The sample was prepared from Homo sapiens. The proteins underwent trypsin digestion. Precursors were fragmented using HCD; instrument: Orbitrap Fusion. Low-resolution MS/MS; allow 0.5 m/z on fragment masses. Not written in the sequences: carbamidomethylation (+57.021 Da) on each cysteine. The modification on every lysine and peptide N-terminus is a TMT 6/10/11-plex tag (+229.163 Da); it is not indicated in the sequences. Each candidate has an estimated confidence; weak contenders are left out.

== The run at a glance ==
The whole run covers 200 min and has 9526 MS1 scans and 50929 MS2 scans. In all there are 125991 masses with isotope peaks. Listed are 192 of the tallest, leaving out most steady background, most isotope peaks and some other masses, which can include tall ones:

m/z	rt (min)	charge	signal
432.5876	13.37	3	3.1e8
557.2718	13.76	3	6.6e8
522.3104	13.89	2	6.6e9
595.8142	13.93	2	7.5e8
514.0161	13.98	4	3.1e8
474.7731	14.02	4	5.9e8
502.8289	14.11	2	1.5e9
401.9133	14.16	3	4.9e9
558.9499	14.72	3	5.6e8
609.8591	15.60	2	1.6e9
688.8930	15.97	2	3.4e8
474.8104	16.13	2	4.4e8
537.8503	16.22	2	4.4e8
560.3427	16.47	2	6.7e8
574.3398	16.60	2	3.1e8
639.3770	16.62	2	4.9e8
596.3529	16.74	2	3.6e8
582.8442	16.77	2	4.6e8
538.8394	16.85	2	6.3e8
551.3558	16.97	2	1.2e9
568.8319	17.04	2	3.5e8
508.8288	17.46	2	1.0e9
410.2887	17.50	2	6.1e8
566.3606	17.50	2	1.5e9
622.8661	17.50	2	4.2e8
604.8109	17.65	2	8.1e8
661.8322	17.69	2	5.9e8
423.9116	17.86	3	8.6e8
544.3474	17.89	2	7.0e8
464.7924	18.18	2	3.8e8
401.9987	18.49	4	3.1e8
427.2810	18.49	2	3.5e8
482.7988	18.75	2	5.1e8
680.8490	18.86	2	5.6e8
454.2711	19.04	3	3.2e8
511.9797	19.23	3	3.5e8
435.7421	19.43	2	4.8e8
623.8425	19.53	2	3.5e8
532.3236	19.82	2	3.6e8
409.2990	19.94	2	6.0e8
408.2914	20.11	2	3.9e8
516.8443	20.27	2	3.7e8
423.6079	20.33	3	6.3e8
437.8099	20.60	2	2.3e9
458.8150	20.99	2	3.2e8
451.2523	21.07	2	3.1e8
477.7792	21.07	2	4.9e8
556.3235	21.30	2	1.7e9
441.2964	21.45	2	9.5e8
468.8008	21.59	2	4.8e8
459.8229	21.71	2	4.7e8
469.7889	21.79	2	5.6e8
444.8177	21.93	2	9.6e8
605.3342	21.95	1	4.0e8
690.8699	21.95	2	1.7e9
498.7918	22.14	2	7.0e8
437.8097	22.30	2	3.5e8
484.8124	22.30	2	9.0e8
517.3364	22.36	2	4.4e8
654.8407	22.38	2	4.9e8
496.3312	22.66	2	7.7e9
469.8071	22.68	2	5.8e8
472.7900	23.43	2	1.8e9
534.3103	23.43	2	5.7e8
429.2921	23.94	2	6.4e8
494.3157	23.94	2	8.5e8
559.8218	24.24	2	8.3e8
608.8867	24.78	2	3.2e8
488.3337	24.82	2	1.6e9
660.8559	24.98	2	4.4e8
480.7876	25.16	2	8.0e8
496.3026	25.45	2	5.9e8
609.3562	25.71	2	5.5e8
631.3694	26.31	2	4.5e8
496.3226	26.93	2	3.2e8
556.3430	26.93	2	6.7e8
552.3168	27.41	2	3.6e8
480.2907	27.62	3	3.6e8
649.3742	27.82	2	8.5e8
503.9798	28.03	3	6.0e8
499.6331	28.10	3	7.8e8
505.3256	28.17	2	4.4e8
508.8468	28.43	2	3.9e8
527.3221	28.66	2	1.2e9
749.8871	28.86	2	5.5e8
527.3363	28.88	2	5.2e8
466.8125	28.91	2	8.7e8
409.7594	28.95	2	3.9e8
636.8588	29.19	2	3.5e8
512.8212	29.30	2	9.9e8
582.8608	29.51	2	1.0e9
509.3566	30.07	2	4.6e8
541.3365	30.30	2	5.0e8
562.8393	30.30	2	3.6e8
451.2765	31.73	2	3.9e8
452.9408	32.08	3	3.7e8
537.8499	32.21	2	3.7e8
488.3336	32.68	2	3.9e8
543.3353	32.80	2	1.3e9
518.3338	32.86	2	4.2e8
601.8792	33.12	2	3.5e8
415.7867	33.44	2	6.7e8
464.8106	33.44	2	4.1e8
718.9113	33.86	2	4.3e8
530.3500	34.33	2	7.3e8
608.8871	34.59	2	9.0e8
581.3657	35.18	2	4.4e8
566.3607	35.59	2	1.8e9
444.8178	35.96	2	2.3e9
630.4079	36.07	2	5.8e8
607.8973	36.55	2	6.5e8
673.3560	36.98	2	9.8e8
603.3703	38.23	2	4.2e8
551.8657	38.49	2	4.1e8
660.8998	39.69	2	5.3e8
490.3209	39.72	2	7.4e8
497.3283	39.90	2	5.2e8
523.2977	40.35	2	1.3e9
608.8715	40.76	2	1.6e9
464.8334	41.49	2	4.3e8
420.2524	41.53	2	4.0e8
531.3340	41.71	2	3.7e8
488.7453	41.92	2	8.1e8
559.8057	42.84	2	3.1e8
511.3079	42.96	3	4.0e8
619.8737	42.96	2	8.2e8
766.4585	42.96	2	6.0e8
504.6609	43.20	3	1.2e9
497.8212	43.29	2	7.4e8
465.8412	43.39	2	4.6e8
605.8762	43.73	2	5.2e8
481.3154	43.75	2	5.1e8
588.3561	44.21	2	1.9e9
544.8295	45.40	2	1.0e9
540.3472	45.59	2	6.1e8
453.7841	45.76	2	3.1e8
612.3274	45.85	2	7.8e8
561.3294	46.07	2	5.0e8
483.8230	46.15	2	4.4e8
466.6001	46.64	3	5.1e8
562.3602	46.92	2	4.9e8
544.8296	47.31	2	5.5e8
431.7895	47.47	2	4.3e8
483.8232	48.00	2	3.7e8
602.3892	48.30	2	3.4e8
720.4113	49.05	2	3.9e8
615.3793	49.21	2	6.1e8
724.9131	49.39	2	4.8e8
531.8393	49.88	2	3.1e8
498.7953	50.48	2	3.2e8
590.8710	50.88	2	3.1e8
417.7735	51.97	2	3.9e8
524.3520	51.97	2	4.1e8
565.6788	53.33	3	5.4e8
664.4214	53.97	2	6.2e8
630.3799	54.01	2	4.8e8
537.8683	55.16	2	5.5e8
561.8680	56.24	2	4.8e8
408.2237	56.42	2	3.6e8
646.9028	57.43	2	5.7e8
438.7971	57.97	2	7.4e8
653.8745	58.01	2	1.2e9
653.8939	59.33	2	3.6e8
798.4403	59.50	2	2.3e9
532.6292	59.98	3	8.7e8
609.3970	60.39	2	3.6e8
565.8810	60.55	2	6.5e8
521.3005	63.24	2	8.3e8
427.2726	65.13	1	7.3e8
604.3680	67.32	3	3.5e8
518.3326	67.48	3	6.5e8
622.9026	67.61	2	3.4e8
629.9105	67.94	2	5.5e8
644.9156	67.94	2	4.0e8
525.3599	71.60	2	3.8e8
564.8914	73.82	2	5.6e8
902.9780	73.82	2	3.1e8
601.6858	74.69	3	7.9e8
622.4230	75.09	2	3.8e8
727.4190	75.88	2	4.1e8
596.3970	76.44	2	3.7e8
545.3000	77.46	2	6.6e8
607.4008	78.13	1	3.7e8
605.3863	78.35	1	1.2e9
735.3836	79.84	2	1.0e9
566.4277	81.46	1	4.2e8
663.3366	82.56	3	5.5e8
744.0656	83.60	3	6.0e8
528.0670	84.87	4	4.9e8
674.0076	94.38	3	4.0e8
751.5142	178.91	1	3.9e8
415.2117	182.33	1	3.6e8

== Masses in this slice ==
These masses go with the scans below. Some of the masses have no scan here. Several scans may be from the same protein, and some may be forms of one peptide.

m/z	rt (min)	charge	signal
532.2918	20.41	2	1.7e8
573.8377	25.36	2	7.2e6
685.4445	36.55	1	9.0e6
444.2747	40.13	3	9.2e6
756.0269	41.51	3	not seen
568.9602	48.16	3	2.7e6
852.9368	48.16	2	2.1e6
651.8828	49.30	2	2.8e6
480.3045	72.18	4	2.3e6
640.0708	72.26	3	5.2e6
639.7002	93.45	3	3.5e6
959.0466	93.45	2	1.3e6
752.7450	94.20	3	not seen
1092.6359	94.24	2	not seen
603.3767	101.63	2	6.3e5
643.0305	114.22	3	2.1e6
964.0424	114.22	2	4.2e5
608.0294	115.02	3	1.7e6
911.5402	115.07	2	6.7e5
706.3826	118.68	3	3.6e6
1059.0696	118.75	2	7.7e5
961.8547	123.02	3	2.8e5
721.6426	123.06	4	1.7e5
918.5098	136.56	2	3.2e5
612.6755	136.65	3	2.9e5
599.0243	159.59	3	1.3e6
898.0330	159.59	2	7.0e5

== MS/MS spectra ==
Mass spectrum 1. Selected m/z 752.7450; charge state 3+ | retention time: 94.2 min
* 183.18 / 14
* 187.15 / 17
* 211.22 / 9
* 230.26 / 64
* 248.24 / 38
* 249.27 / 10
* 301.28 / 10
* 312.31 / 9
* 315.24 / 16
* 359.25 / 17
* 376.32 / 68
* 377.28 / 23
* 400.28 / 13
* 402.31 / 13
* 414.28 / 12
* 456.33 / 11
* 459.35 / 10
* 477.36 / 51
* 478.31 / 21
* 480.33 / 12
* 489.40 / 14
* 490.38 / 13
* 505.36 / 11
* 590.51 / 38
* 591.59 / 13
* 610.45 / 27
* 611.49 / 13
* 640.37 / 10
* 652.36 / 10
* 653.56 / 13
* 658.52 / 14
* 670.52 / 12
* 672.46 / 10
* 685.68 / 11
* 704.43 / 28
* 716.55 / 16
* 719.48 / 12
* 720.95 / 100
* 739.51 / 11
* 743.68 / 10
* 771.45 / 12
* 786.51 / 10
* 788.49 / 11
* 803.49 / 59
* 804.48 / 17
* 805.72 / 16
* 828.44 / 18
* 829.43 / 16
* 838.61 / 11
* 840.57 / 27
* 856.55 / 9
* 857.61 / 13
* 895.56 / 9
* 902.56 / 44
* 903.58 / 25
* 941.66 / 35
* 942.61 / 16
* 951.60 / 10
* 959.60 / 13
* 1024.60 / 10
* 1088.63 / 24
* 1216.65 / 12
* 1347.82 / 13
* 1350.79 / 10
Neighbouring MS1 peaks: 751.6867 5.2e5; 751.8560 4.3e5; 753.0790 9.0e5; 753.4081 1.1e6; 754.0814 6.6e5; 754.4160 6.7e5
Matched peaks:
- 376.32: y(1) +K
- 477.36: y(2) +T
- 590.51: y(3) +L
- 840.57: y(5) +SY
- 941.66: y(6) +T
- 704.43: b(4)
- 803.49: b(5) +V
- 902.56: b(6) +V
- 959.60: b(7) +G
- 1088.63: b(8) +E
- 1216.65: b(9) +Q
- 658.52: b(10)++ +V
- 459.35: y(2)-H2O
- 743.68: b(12)-H2O++
- 591.59: y(3) isotope
- 804.48: b(5) isotope
- 903.58: b(6) isotope
- 942.61: y(6) isotope
Best match: M[Oxidation]TPEVVGEQVTSYLTK (near certain)

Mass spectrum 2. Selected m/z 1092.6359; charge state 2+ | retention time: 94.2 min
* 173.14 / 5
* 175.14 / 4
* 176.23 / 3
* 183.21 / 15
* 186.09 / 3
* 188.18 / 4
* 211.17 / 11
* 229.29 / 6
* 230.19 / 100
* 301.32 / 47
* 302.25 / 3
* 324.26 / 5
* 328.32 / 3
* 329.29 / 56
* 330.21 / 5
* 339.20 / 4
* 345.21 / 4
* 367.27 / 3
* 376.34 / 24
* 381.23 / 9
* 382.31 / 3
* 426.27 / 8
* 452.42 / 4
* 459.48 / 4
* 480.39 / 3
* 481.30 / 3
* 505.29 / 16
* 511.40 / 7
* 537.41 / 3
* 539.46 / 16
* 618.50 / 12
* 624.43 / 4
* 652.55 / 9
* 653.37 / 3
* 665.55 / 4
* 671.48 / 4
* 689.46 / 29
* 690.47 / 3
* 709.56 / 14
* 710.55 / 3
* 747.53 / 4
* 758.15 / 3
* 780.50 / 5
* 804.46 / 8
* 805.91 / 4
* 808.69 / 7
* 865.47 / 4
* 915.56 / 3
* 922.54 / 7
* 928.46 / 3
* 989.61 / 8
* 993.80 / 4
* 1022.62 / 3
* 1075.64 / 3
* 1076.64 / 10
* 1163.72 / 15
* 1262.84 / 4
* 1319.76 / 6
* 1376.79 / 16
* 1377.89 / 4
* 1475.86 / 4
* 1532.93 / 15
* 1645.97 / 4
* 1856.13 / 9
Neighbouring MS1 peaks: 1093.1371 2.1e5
Matched peaks:
- 376.34: y(1) +K
- 505.29: y(2) +E
- 618.50: y(3) +L
- 689.46: y(4) +A
- 804.46: y(5) +D
- 989.61: y(7) +GQ
- 1076.64: y(8) +S
- 1163.72: y(9) +S
- 1262.84: y(10) +V
- 1319.76: y(11) +G
- 1376.79: y(12) +G
- 1475.86: y(13) +V
- 1532.93: y(14) +G
- 1645.97: y(15) +I
- 1856.13: y(17) +PI
- 329.29: b(1) +V
- 426.27: b(2) +P
- 539.46: b(3) +I
- 652.55: b(4) +I
- 709.56: b(5) +G
- 808.69: b(6) +V
- 922.54: b(8) +GG
- 671.48: y(4)-H2O
- 915.56: y(6)-NH3
- 301.32: a(1)
- 511.40: a(3)
- 624.43: a(4)
- 993.80: a(9)
- 653.37: b(4) isotope
- 690.47: y(4) isotope
- 710.55: b(5) isotope
- 1377.89: y(12) isotope
Best match: VPIIGVGGVSSGQDALEK (near certain)

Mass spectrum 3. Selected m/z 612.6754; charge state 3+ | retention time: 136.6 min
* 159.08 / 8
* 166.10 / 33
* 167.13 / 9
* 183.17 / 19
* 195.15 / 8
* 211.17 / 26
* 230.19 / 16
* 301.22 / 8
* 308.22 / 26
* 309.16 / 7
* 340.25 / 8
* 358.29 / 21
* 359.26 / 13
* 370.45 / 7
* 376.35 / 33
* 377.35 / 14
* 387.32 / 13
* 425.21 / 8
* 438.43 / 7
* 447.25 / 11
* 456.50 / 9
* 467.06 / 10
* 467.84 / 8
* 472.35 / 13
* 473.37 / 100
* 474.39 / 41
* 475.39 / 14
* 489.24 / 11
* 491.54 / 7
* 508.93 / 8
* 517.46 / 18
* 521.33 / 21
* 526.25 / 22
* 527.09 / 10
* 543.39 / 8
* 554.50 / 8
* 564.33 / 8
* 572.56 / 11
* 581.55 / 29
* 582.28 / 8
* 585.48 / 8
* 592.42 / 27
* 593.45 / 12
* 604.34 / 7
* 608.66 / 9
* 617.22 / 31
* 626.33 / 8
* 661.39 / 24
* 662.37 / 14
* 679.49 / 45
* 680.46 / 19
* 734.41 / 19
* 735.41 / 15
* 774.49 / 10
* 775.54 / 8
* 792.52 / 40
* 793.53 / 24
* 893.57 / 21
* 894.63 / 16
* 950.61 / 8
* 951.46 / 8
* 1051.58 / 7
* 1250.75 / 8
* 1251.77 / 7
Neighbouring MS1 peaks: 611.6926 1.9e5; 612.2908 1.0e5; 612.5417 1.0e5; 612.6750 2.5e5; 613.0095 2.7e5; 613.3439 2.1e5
Matched peaks:
- 166.10: y(1) +F
- 376.35: y(3) +PL
- 473.37: y(4) +P
- 358.29: b(1) +Q
- 521.33: b(2) +Y
- 592.42: b(3) +A
- 679.49: b(4) +S
- 340.25: b(4)++
- 792.52: b(5) +L
- 893.57: b(6) +T
- 950.61: b(7) +G
- 1051.58: b(8) +T
- 526.25: b(8)++
- 1250.75: b(10) +QA
- 661.39: b(4)-H2O
- 774.49: b(5)-H2O
- 467.06: b(7)-H2O++
- 517.46: b(8)-H2O++
- 581.55: b(9)-H2O++
- 617.22: b(10)-H2O++
- 564.33: a(3)
- 474.39: y(4) isotope
- 593.45: b(3) isotope
- 680.46: b(4) isotope
- 793.53: b(5) isotope
- 1251.77: b(10) isotope
Best match: QYASLTGTQALPPLF (near certain)

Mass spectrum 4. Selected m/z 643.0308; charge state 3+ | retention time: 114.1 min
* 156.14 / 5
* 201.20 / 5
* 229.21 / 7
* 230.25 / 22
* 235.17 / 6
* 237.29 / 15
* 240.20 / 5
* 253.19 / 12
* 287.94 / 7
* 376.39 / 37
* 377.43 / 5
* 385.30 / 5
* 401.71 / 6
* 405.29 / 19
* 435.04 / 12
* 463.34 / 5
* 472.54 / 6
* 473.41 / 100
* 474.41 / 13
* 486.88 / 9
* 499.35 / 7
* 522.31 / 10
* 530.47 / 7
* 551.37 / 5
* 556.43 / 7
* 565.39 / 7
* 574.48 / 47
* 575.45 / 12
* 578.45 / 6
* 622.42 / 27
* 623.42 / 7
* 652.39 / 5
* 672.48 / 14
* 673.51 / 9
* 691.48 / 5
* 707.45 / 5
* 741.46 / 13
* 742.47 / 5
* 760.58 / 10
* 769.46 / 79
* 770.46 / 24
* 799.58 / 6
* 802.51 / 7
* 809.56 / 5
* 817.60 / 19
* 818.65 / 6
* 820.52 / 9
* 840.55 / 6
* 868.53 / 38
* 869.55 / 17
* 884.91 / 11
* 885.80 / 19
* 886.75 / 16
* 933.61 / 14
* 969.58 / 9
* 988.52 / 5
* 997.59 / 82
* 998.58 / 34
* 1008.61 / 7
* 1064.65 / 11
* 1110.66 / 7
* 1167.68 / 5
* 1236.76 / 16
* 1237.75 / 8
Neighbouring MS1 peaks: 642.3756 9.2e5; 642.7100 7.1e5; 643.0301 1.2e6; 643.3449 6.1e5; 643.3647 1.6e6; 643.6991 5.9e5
Matched peaks:
- 376.39: y(1) +K
- 473.41: y(2) +P
- 237.29: y(2)++
- 574.48: y(3) +T
- 287.94: y(3)++
- 673.51: y(4) +V
- 760.58: y(5) +S
- 817.60: y(6) +G
- 530.47: y(8)++ +EI
- 565.39: b(3) +MGF
- 622.42: b(4) +G
- 769.46: b(5) +F
- 868.53: b(6) +V
- 435.04: b(6)++
- 997.59: b(7) +E
- 499.35: b(7)++
- 1110.66: b(8) +I
- 1167.68: b(9) +G
- 799.58: y(6)-H2O
- 1236.76: b(10)-H2O
- 741.46: a(5)
- 840.55: a(6)
- 377.43: y(1) isotope
- 474.41: y(2) isotope
- 575.45: y(3) isotope
- 623.42: b(4) isotope
- 770.46: b(5) isotope
- 818.65: y(6) isotope
- 869.55: b(6) isotope
- 998.58: b(7) isotope
- 1237.75: b(10)-H2O isotope
Best match: MGFGFVEIGSVTPK (near certain)

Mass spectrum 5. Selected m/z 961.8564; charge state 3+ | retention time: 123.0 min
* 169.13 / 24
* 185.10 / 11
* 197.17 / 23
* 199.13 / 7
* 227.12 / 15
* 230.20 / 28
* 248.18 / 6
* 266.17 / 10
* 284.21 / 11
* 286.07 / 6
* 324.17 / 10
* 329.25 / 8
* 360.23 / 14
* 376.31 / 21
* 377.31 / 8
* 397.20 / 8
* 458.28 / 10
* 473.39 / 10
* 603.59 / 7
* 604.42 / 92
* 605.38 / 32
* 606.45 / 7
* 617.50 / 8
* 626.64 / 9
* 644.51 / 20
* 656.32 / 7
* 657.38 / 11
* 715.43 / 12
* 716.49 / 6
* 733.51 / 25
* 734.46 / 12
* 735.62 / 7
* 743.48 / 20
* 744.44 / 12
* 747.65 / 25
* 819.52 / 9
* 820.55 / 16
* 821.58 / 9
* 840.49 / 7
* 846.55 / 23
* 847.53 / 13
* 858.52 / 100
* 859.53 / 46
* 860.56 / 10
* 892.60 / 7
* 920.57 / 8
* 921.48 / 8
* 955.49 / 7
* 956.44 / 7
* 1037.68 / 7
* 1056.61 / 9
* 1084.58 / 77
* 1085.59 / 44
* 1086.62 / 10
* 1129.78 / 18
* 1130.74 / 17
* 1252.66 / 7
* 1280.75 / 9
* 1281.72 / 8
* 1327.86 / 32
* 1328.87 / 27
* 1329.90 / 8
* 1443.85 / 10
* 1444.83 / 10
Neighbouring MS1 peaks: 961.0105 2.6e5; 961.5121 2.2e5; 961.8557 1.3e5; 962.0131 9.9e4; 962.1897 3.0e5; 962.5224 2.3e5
Matched peaks:
- 376.31: y(1) +K
- 604.42: y(3) +PM
- 733.51: y(4) +E
- 846.55: y(5) +I
- 473.39: y(6)++ +V
- 1129.78: y(8) +PS
- 1327.86: y(10) +PT
- 329.25: b(1) +V
- 458.28: b(2) +E
- 644.51: b(4) +GE
- 743.48: b(5) +V
- 858.52: b(6) +D
- 955.49: b(7) +P
- 1084.58: b(8) +E
- 1280.75: b(10) +PV
- 1443.85: b(11) +Y
- 715.43: y(4)-H2O
- 840.49: b(6)-H2O
- 1056.61: a(8)
- 1252.66: a(10)
- 605.38: y(3) isotope
- 734.46: y(4) isotope
- 744.44: b(5) isotope
- 847.53: y(5) isotope
- 859.53: b(6) isotope
- 1085.59: b(8) isotope
- 1281.72: b(10) isotope
- 1328.87: y(10) isotope
- 1444.83: b(11) isotope
Best match: VEGEVDPEPVYIPTPSVIEPMK (near certain)

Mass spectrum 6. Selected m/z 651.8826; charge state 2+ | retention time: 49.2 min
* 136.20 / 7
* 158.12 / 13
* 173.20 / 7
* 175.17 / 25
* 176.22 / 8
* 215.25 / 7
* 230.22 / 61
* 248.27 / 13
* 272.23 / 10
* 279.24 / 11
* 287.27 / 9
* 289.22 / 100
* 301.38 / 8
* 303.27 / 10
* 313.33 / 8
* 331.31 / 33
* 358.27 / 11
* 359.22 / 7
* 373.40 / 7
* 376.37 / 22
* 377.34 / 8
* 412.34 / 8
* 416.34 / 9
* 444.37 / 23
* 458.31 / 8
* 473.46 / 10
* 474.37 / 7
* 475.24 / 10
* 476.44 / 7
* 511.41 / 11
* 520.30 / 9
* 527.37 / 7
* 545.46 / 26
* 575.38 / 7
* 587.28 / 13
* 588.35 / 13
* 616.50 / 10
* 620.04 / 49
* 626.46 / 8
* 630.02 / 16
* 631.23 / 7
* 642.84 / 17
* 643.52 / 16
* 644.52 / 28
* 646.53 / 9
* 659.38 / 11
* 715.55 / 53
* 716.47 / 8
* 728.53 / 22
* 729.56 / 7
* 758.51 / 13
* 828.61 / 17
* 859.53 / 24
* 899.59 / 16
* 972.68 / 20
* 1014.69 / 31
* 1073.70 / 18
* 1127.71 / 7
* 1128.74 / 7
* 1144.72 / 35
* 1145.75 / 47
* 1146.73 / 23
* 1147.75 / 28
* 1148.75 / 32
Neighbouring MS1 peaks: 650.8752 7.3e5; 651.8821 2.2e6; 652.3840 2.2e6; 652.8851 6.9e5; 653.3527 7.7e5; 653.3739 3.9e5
Matched peaks:
- 175.17: y(1) +R
- 289.22: y(3) +GG
- 475.24: y(5) +AD
- 588.35: y(6) +L
- 659.38: y(7) +A
- 758.51: y(8) +V
- 859.53: y(9) +T
- 972.68: y(10) +I
- 331.31: b(1) +T
- 444.37: b(2) +I
- 545.46: b(3) +T
- 644.52: b(4) +V
- 715.55: b(5) +A
- 828.61: b(6) +L
- 899.59: b(7) +A
- 1014.69: b(8) +D
- 1128.74: b(10) +GG
- 158.12: y(1)-NH3
- 215.25: y(2)-NH3
- 272.23: y(3)-NH3
- 458.31: y(5)-NH3
- 527.37: b(3)-H2O
- 626.46: b(4)-H2O
- 303.27: a(1)
- 416.34: a(2)
- 616.50: a(4)
- 642.84: parent-H2O++
- 716.47: b(5) isotope
Best match: TITVALADGGR (near certain)

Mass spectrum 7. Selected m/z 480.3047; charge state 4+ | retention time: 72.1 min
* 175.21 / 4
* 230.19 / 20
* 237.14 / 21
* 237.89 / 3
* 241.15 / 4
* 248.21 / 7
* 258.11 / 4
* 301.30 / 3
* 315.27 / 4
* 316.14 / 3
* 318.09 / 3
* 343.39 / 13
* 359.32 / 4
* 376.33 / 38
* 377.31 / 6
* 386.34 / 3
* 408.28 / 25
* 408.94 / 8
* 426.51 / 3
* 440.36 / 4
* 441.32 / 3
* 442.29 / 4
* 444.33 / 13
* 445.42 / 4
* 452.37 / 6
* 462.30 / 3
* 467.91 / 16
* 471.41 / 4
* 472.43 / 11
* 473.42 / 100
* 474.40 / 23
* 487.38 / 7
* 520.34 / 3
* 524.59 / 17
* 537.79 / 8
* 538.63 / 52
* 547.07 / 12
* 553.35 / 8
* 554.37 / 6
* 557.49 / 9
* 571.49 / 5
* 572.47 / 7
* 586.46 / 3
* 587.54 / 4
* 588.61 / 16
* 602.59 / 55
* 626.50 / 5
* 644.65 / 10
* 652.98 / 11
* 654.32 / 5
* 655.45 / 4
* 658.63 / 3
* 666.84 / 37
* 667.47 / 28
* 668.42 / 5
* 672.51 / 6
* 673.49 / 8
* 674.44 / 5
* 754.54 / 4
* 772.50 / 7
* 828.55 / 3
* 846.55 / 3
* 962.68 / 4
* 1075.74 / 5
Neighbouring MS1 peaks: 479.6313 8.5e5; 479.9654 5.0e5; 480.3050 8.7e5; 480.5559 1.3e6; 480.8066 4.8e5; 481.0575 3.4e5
Matched peaks:
- 376.33: y(1) +K
- 473.42: y(2) +P
- 237.14: y(2)++
- 586.46: y(3) +L
- 587.54: b(1) +K
- 408.28: b(3)++ +VE
- 962.68: b(4) +F
- 1075.74: b(5) +I
- 538.63: b(5)++
- 602.59: b(6)++ +Q
- 666.84: b(7)++ or y(9)++
- 377.31: y(1) isotope
- 474.40: y(2) isotope
Best match: KVEFIQELPK (near certain)

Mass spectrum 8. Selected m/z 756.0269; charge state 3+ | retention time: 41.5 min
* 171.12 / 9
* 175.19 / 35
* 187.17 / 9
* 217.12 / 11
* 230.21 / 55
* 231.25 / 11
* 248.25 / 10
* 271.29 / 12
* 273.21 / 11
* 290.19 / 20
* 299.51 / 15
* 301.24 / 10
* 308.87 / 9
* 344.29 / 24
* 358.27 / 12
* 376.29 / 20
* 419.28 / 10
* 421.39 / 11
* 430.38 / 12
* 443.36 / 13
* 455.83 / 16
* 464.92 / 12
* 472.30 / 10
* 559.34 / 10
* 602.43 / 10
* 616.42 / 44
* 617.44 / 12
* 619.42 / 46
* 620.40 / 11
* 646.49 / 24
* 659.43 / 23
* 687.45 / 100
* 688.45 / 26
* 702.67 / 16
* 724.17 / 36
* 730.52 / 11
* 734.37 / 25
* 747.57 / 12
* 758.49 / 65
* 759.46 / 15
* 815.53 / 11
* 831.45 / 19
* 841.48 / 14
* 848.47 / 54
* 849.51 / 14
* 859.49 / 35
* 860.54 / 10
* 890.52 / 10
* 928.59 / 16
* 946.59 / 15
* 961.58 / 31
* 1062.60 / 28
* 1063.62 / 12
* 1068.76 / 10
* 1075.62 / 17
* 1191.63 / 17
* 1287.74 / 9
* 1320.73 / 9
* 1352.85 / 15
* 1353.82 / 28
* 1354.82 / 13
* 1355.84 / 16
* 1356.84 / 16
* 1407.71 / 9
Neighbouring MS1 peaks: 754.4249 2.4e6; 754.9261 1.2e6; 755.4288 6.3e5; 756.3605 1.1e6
Matched peaks:
- 175.19: y(1) +R
- 290.19: y(2) +D
- 419.28: y(3) +E
- 619.42: y(5) +SL
- 734.37: y(6) +D
- 848.47: y(7) +N
- 961.58: y(8) +L
- 1062.60: y(9) +T
- 1191.63: y(10) +E
- 1320.73: y(11) +E
- 1407.71: y(12) +S
- 358.27: b(1) +Q
- 472.30: b(2) +N
- 559.34: b(3) +S
- 616.42: b(4) +G
- 687.45: b(5) +A
- 758.49: b(6) +A
- 859.49: b(7) +T
- 946.59: b(8) +S
- 1075.62: b(9) +E
- 273.21: y(2)-NH3
- 841.48: b(7)-H2O
- 928.59: b(8)-H2O
- 815.53: b(14)-H2O++
- 659.43: a(5)
- 730.52: a(6)
- 617.44: b(4) isotope
- 620.40: y(5) isotope
- 688.45: b(5) isotope
- 759.46: b(6) isotope
- 849.51: y(7) isotope
- 860.54: b(7) isotope
- 1063.62: y(9) isotope
Best match: QNSGAATSEETLNDSLEDR (near certain)

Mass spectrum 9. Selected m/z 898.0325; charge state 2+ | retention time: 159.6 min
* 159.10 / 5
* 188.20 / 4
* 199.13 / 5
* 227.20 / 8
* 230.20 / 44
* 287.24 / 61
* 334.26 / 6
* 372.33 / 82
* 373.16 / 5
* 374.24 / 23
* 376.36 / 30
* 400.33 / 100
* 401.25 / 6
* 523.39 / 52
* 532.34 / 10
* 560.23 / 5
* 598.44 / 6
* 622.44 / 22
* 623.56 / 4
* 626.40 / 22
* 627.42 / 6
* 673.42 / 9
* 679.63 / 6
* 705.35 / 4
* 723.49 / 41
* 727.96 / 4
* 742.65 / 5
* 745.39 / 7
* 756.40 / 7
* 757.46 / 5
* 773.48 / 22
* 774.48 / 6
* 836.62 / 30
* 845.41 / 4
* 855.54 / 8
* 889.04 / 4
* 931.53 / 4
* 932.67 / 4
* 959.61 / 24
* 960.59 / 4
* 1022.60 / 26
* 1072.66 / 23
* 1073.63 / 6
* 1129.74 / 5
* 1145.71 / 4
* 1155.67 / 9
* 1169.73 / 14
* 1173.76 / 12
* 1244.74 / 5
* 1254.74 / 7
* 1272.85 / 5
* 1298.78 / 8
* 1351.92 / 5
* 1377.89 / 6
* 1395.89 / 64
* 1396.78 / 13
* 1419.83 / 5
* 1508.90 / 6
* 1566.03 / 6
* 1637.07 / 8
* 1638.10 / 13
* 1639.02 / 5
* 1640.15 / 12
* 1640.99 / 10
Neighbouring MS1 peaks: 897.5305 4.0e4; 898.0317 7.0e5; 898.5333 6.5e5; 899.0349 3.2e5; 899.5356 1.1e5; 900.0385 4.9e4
Matched peaks:
- 376.36: y(1) +K
- 523.39: y(2) +F
- 622.44: y(3) +V
- 723.49: y(4) +T
- 836.62: y(5) +L
- 1022.60: y(6) +W
- 1169.73: y(7) +F
- 1298.78: y(8) +E
- 1395.89: y(9) +P
- 1508.90: y(10) +I
- 287.24: b(1) +G
- 400.33: b(2) +I
- 626.40: b(4) +PE
- 773.48: b(5) +F
- 959.61: b(6) +W
- 1072.66: b(7) +L
- 1173.76: b(8) +T
- 1272.85: b(9) +V
- 1419.83: b(10) +F
- 1377.89: y(9)-H2O
- 1155.67: b(8)-H2O
- 1254.74: b(9)-H2O
- 372.33: a(2)
- 598.44: a(4)
- 745.39: a(5)
- 931.53: a(6)
- 1145.71: a(8)
- 1244.74: a(9)
- 889.04: parent-H2O++
- 159.10: Imm-W
- 401.25: b(2) isotope
- 623.56: y(3) isotope
- 627.42: b(4) isotope
- 774.48: b(5) isotope
- 960.59: b(6) isotope
- 1073.63: b(7) isotope
- 1396.78: y(9) isotope
Best match: GIPEFWLTVFK (near certain)

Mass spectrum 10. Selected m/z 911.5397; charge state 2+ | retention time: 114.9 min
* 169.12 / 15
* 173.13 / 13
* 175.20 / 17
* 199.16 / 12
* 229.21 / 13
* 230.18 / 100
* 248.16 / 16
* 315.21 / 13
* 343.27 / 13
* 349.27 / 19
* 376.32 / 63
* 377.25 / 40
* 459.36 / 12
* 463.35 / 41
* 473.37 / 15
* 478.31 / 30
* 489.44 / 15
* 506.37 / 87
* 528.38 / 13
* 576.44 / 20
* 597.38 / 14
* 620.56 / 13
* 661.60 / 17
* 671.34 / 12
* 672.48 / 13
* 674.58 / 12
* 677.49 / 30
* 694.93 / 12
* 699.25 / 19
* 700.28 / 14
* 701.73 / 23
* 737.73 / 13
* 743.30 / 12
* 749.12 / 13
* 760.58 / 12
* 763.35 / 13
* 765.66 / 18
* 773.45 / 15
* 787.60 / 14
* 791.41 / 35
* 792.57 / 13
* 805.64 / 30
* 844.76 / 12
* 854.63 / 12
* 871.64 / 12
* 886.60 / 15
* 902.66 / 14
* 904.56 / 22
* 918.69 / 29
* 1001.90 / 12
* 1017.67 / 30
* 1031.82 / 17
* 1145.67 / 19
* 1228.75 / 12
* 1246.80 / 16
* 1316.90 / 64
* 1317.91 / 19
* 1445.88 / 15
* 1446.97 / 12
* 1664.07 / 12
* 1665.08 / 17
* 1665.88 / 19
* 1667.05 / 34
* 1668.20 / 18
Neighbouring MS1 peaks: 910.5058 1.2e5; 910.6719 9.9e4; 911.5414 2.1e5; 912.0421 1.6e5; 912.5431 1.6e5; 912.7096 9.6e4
Matched peaks:
- 376.32: y(1) +K
- 463.35: y(2) +S
- 576.44: y(3) +L
- 677.49: y(4) +T
- 805.64: y(5) +Q
- 918.69: y(6) +L
- 1031.82: y(7) +I
- 1316.90: y(10) +PTS
- 1445.88: y(11) +E
- 506.37: b(2) +FE
- 791.41: b(5) +PTS
- 904.56: b(6) +I
- 1017.67: b(7) +L
- 1145.67: b(8) +Q
- 1246.80: b(9) +T
- 787.60: y(5)-H2O
- 773.45: b(5)-H2O
- 886.60: b(6)-H2O
- 1228.75: b(9)-H2O
- 349.27: a(1)
- 478.31: a(2)
- 902.66: parent-H2O++
- 792.57: b(5) isotope
- 1317.91: y(10) isotope
- 1446.97: y(11) isotope
Best match: FEPTSILQTLSK (near certain)

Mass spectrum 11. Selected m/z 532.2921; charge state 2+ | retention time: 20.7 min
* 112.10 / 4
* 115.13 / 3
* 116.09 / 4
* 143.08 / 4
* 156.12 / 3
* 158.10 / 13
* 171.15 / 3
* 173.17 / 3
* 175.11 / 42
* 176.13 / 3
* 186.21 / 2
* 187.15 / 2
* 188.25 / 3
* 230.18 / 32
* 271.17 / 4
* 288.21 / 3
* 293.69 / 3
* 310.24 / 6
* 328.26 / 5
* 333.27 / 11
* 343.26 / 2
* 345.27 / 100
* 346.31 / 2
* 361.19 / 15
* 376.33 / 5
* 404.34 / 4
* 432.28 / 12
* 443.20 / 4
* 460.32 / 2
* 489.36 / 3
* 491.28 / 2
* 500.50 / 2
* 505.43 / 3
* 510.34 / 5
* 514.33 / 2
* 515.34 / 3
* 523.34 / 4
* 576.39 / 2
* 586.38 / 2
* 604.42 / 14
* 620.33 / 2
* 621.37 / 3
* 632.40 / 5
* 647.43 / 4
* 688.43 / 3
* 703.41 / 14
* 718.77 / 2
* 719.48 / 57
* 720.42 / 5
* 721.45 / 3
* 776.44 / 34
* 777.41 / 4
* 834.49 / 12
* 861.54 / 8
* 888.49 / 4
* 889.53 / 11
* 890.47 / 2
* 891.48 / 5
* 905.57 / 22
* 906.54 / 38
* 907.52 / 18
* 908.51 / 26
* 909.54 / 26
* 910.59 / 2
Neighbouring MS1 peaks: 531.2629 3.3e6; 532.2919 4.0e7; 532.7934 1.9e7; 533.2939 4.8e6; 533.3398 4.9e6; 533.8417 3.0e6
Matched peaks:
- 175.11: y(1) +R
- 288.21: y(2) +L
- 345.27: y(3) +G
- 460.32: y(4) +D
- 632.40: y(6) +TA
- 703.41: y(7) +A
- 361.19: b(1) +M
- 432.28: b(2) +A
- 604.42: b(4) +TA
- 719.48: b(5) +D
- 776.44: b(6) +G
- 889.53: b(7) +L
- 158.10: y(1)-NH3
- 271.17: y(2)-NH3
- 328.26: y(3)-NH3
- 443.20: y(4)-NH3
- 514.33: y(5)-NH3
- 515.34: b(3)-H2O
- 586.38: b(4)-H2O
- 333.27: a(1)
- 404.34: a(2)
- 505.43: a(3)
- 576.39: a(4)
- 861.54: a(7)
- 523.34: parent-H2O++
- 720.42: b(5) isotope
- 777.41: b(6) isotope
- 890.47: b(7) isotope
Best match: MATADGLR (near certain)

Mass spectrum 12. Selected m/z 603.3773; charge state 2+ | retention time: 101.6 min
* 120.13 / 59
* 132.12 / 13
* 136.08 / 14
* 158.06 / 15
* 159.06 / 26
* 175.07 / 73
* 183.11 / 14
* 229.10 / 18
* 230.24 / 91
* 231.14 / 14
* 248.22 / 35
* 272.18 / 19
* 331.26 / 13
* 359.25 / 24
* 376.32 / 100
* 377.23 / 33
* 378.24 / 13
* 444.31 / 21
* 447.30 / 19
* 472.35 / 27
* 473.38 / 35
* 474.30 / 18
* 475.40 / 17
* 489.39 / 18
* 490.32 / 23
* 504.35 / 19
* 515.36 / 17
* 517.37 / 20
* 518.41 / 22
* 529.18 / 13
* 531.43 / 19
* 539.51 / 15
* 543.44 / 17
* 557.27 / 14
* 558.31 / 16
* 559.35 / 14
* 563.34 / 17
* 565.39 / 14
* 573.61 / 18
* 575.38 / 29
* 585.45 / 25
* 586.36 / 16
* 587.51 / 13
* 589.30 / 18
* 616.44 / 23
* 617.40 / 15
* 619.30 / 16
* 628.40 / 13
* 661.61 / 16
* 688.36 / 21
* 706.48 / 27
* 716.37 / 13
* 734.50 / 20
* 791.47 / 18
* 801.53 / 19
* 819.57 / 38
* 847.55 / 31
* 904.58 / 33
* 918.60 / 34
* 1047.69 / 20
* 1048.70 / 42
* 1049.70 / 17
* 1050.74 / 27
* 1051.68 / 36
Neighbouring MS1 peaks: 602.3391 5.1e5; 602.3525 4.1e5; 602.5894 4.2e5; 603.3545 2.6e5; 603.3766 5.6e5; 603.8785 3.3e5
Matched peaks:
- 175.07: y(1) +R
- 734.50: y(6)
- 847.55: y(7) +I
- 359.25: b(1) +E
- 472.35: b(2) +I
- 619.30: b(3) +F
- 706.48: b(4) +S
- 819.57: b(5) +L
- 918.60: b(6) +V
- 688.36: b(4)-H2O
- 801.53: b(5)-H2O
- 331.26: a(1)
- 444.31: a(2)
- 120.13: Imm-F
Best match: EIFSLVLR (near certain)

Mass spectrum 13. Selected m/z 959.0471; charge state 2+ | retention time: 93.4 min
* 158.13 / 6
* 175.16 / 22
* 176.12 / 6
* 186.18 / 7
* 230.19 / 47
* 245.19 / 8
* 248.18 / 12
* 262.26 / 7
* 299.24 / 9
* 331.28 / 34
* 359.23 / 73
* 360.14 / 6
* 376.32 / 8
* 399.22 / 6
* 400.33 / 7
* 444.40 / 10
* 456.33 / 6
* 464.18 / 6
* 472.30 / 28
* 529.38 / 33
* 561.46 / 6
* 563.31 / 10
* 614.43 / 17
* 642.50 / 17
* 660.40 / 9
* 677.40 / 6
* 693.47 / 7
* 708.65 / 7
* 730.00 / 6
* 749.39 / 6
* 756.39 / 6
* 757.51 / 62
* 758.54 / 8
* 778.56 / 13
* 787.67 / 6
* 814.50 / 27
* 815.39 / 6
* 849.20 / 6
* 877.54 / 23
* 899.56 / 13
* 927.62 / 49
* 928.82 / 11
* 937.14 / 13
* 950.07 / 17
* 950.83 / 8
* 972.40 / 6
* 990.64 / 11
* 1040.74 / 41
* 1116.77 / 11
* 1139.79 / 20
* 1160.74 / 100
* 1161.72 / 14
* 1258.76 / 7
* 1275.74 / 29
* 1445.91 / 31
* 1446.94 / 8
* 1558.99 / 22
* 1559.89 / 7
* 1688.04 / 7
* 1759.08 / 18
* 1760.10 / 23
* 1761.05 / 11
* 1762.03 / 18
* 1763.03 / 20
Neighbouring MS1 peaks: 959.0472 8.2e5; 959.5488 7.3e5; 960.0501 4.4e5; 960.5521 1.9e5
Matched peaks:
- 175.16: y(1) +R
- 262.26: y(2) +S
- 563.31: y(5) +TTV
- 677.40: y(6) +N
- 778.56: y(7) +T
- 877.54: y(8) +V
- 990.64: y(9) +I
- 1160.74: y(11) +GL
- 1275.74: y(12) +D
- 1445.91: y(14) +GI
- 1558.99: y(15) +L
- 359.23: b(1) +E
- 472.30: b(2) +L
- 529.38: b(3) +G
- 642.50: b(4) +I
- 757.51: b(5) +D
- 814.50: b(6) +G
- 927.62: b(7) +L
- 1040.74: b(8) +I
- 1139.79: b(9) +V
- 158.13: y(1)-NH3
- 245.19: y(2)-NH3
- 660.40: y(6)-NH3
- 1258.76: y(12)-NH3
- 331.28: a(1)
- 444.40: a(2)
- 614.43: a(4)
- 899.56: a(7)
- 950.07: parent-H2O++
- 360.14: b(1) isotope
- 758.54: b(5) isotope
- 815.39: b(6) isotope
- 928.82: b(7) isotope
- 1161.72: y(11) isotope
- 1446.94: y(14) isotope
- 1559.89: y(15) isotope
Best match: ELGIDGLIVTNTTVSR (near certain)

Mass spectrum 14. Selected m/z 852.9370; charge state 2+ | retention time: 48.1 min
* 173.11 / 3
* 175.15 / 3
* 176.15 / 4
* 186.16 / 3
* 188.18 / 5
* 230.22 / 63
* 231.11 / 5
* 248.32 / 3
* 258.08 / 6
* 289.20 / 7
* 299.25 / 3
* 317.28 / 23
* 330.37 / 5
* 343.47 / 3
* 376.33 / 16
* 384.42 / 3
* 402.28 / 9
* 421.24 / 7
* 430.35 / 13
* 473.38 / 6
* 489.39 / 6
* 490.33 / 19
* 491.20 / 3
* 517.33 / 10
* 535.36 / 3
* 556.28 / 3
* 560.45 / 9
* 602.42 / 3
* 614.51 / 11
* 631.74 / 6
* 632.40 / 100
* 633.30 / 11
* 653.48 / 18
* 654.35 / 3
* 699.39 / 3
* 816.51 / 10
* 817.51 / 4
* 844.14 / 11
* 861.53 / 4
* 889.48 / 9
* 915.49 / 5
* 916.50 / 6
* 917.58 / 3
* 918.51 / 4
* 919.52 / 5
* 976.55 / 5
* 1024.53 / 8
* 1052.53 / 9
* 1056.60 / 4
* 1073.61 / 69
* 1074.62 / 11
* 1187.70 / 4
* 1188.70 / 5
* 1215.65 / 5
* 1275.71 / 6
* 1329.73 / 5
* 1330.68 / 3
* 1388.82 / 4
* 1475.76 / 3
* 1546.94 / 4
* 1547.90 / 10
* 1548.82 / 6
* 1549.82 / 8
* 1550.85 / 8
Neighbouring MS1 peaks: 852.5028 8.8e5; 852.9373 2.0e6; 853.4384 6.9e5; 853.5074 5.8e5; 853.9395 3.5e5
Matched peaks:
- 376.33: y(1) +K
- 490.33: y(2) +N
- 653.48: y(3) +Y
- 816.51: y(4) +Y
- 976.55: y(5) +C
- 1073.61: y(6) +P
- 1188.70: y(7) +D
- 1275.71: y(8) +S
- 1388.82: y(9) +L
- 317.28: b(1) +S
- 430.35: b(2) +L
- 517.33: b(3) +S
- 632.40: b(4) +D
- 889.48: b(6) +PC
- 1052.53: b(7) +Y
- 1215.65: b(8) +Y
- 1329.73: b(9) +N
- 473.38: y(2)-NH3
- 1056.60: y(6)-NH3
- 614.51: b(4)-H2O
- 289.20: a(1)
- 402.28: a(2)
- 489.39: a(3)
- 861.53: a(6)
- 1024.53: a(7)
- 1187.70: a(8)
- 844.14: parent-H2O++
- 491.20: y(2) isotope
- 633.30: b(4) isotope
- 654.35: y(3) isotope
- 817.51: y(4) isotope
- 1074.62: y(6) isotope
- 1330.68: b(9) isotope
Best match: SLSDPCYYNK (near certain)

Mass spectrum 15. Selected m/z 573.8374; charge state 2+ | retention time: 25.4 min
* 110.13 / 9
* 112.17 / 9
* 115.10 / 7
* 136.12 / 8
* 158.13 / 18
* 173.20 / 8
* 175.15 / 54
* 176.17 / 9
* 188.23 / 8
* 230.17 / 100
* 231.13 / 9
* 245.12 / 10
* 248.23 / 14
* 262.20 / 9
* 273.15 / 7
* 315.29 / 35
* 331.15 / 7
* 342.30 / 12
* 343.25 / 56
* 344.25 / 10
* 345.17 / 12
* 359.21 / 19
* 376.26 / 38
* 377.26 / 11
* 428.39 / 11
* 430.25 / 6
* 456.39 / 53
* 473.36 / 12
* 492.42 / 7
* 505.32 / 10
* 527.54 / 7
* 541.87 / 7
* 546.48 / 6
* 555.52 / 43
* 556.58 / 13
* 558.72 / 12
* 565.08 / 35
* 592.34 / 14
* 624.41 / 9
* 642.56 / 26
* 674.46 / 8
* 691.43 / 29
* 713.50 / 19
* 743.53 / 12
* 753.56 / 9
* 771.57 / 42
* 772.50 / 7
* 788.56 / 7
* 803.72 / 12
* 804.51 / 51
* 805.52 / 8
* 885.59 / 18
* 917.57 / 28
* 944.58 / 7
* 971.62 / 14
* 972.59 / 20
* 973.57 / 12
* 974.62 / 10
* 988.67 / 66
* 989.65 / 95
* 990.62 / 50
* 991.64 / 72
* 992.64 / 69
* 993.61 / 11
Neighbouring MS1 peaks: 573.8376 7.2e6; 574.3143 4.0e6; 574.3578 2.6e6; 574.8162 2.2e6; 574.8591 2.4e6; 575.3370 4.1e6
Matched peaks:
- 175.15: y(1) +R
- 262.20: y(2) +S
- 376.26: y(3) +N
- 505.32: y(4) +E
- 592.34: y(5) +S
- 691.43: y(6) +V
- 804.51: y(7) +I
- 343.25: b(1) +L
- 456.39: b(2) +I
- 555.52: b(3) +V
- 642.56: b(4) +S
- 771.57: b(5) +E
- 885.59: b(6) +N
- 972.59: b(7) +S
- 158.13: y(1)-NH3
- 359.21: y(3)-NH3
- 624.41: b(4)-H2O
- 753.56: b(5)-H2O
- 315.29: a(1)
- 428.39: a(2)
- 527.54: a(3)
- 743.53: a(5)
- 944.58: a(7)
- 565.08: parent-H2O++
- 377.26: y(3) isotope
- 556.58: b(3) isotope
- 772.50: b(5) isotope
- 805.52: y(7) isotope
- 973.57: b(7) isotope
Best match: LIVSENSR (near certain)

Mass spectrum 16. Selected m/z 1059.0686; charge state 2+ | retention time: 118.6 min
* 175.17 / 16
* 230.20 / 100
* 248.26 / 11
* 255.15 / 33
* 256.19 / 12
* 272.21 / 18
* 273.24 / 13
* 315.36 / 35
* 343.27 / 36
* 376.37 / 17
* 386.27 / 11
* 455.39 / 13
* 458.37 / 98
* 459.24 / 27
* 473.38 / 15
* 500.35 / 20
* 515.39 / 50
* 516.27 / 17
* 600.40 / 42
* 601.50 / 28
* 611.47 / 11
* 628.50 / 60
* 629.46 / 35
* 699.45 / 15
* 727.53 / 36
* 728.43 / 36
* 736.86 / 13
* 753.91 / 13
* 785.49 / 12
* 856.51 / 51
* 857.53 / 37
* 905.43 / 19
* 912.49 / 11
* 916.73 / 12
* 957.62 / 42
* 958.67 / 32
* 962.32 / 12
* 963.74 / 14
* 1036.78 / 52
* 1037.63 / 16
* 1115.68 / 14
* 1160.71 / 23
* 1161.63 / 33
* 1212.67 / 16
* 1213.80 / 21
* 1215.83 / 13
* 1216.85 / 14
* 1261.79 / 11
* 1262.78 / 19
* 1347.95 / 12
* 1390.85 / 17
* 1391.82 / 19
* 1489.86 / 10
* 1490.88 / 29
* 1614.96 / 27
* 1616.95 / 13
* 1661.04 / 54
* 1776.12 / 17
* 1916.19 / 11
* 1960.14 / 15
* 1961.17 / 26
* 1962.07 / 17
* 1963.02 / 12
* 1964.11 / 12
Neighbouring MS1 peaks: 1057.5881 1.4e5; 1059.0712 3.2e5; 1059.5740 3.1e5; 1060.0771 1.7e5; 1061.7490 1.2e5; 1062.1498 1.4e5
Matched peaks:
- 175.17: y(1) +R
- 272.21: y(2) +P
- 500.35: y(4) +S[Formyl]L
- 905.43: y(7) +YIE
- 1160.71: y(10) +PTG
- 1261.79: y(11) +T
- 1390.85: y(12) +E
- 1489.86: y(13) +V
- 343.27: b(1) +L
- 458.37: b(2) +D
- 515.39: b(3) +G
- 628.50: b(4) +L
- 727.53: b(5) +V
- 856.51: b(6) +E
- 957.62: b(7) +T
- 1212.67: b(10) +PTG
- 315.36: a(1)
- 600.40: a(4)
- 699.45: a(5)
- 611.47: y(5)-H2O or b(4)-NH3
- 459.24: b(2) isotope
- 516.27: b(3) isotope
- 958.67: b(7) isotope
- 1391.82: y(12) isotope
Best match: LDGLVETPTGYIES[Formyl]LPR (very likely)

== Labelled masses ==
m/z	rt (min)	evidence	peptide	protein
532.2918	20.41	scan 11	MATADGLR	GANAB
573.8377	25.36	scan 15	LIVSENSR	ACSM3
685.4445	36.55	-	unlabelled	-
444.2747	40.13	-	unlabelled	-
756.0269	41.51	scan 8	QNSGAATSEETLNDSLEDR	MGA
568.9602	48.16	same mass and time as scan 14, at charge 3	SLSDPCYYNK	ZMYM3
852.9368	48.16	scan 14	SLSDPCYYNK	ZMYM3
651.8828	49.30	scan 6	TITVALADGGR	AARS1
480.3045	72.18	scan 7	KVEFIQELPK	ACSM3
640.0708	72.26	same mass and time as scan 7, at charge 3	KVEFIQELPK	ACSM3
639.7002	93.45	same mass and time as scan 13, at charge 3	ELGIDGLIVTNTTVSR	DHODH
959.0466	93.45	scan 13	ELGIDGLIVTNTTVSR	DHODH
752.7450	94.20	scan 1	M[Oxidation]TPEVVGEQVTSYLTK	CNDP2
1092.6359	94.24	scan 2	VPIIGVGGVSSGQDALEK	DHODH
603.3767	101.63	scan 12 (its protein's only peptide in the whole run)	EIFSLVLR	SLC37A3 (rests on one peptide)
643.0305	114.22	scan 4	MGFGFVEIGSVTPK	DHODH
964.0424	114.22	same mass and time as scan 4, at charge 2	MGFGFVEIGSVTPK	DHODH
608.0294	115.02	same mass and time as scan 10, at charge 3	FEPTSILQTLSK	ACSM3
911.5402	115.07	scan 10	FEPTSILQTLSK	ACSM3
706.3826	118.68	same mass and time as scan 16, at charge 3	LDGLVETPTGYIES[Formyl]LPR	NAP1L1
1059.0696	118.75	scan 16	LDGLVETPTGYIES[Formyl]LPR	NAP1L1
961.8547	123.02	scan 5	VEGEVDPEPVYIPTPSVIEPMK	MGA
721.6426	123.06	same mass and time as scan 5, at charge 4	VEGEVDPEPVYIPTPSVIEPMK	MGA
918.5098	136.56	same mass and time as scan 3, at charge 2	QYASLTGTQALPPLF	GANAB
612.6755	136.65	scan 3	QYASLTGTQALPPLF	GANAB
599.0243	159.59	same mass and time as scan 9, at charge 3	GIPEFWLTVFK	NAP1L1
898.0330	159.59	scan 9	GIPEFWLTVFK	NAP1L1

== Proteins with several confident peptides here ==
- Scans 2, 4 and 13: 3 peptides of Dihydroorotate dehydrogenase (quinone), mitochondrial (DHODH, Q02127). These scans cover residues 110-123, 273-288 and 327-344 of its 395 residues.
- Scans 3 and 11: 2 peptides of Neutral alpha-glucosidase AB (GANAB, Q14697). These scans cover residues 378-392 and 581-588 of its 944 residues.
- Scans 5 and 8: 2 peptides of MAX gene-associated protein (MGA, Q8IWI9). These scans cover residues 1163-1184 and 2010-2028 of its 3065 residues.
- Scans 7, 10 and 15: 3 peptides of Acyl-coenzyme A synthetase ACSM3, mitochondrial (ACSM3, Q53FZ2). These scans cover residues 195-202, 306-317 and 558-567 of its 586 residues.
- Scans 9 and 16: 2 peptides of Nucleosome assembly protein 1-like 1 (NAP1L1, P55209). These scans cover residues 56-72 and 166-176 of its 391 residues.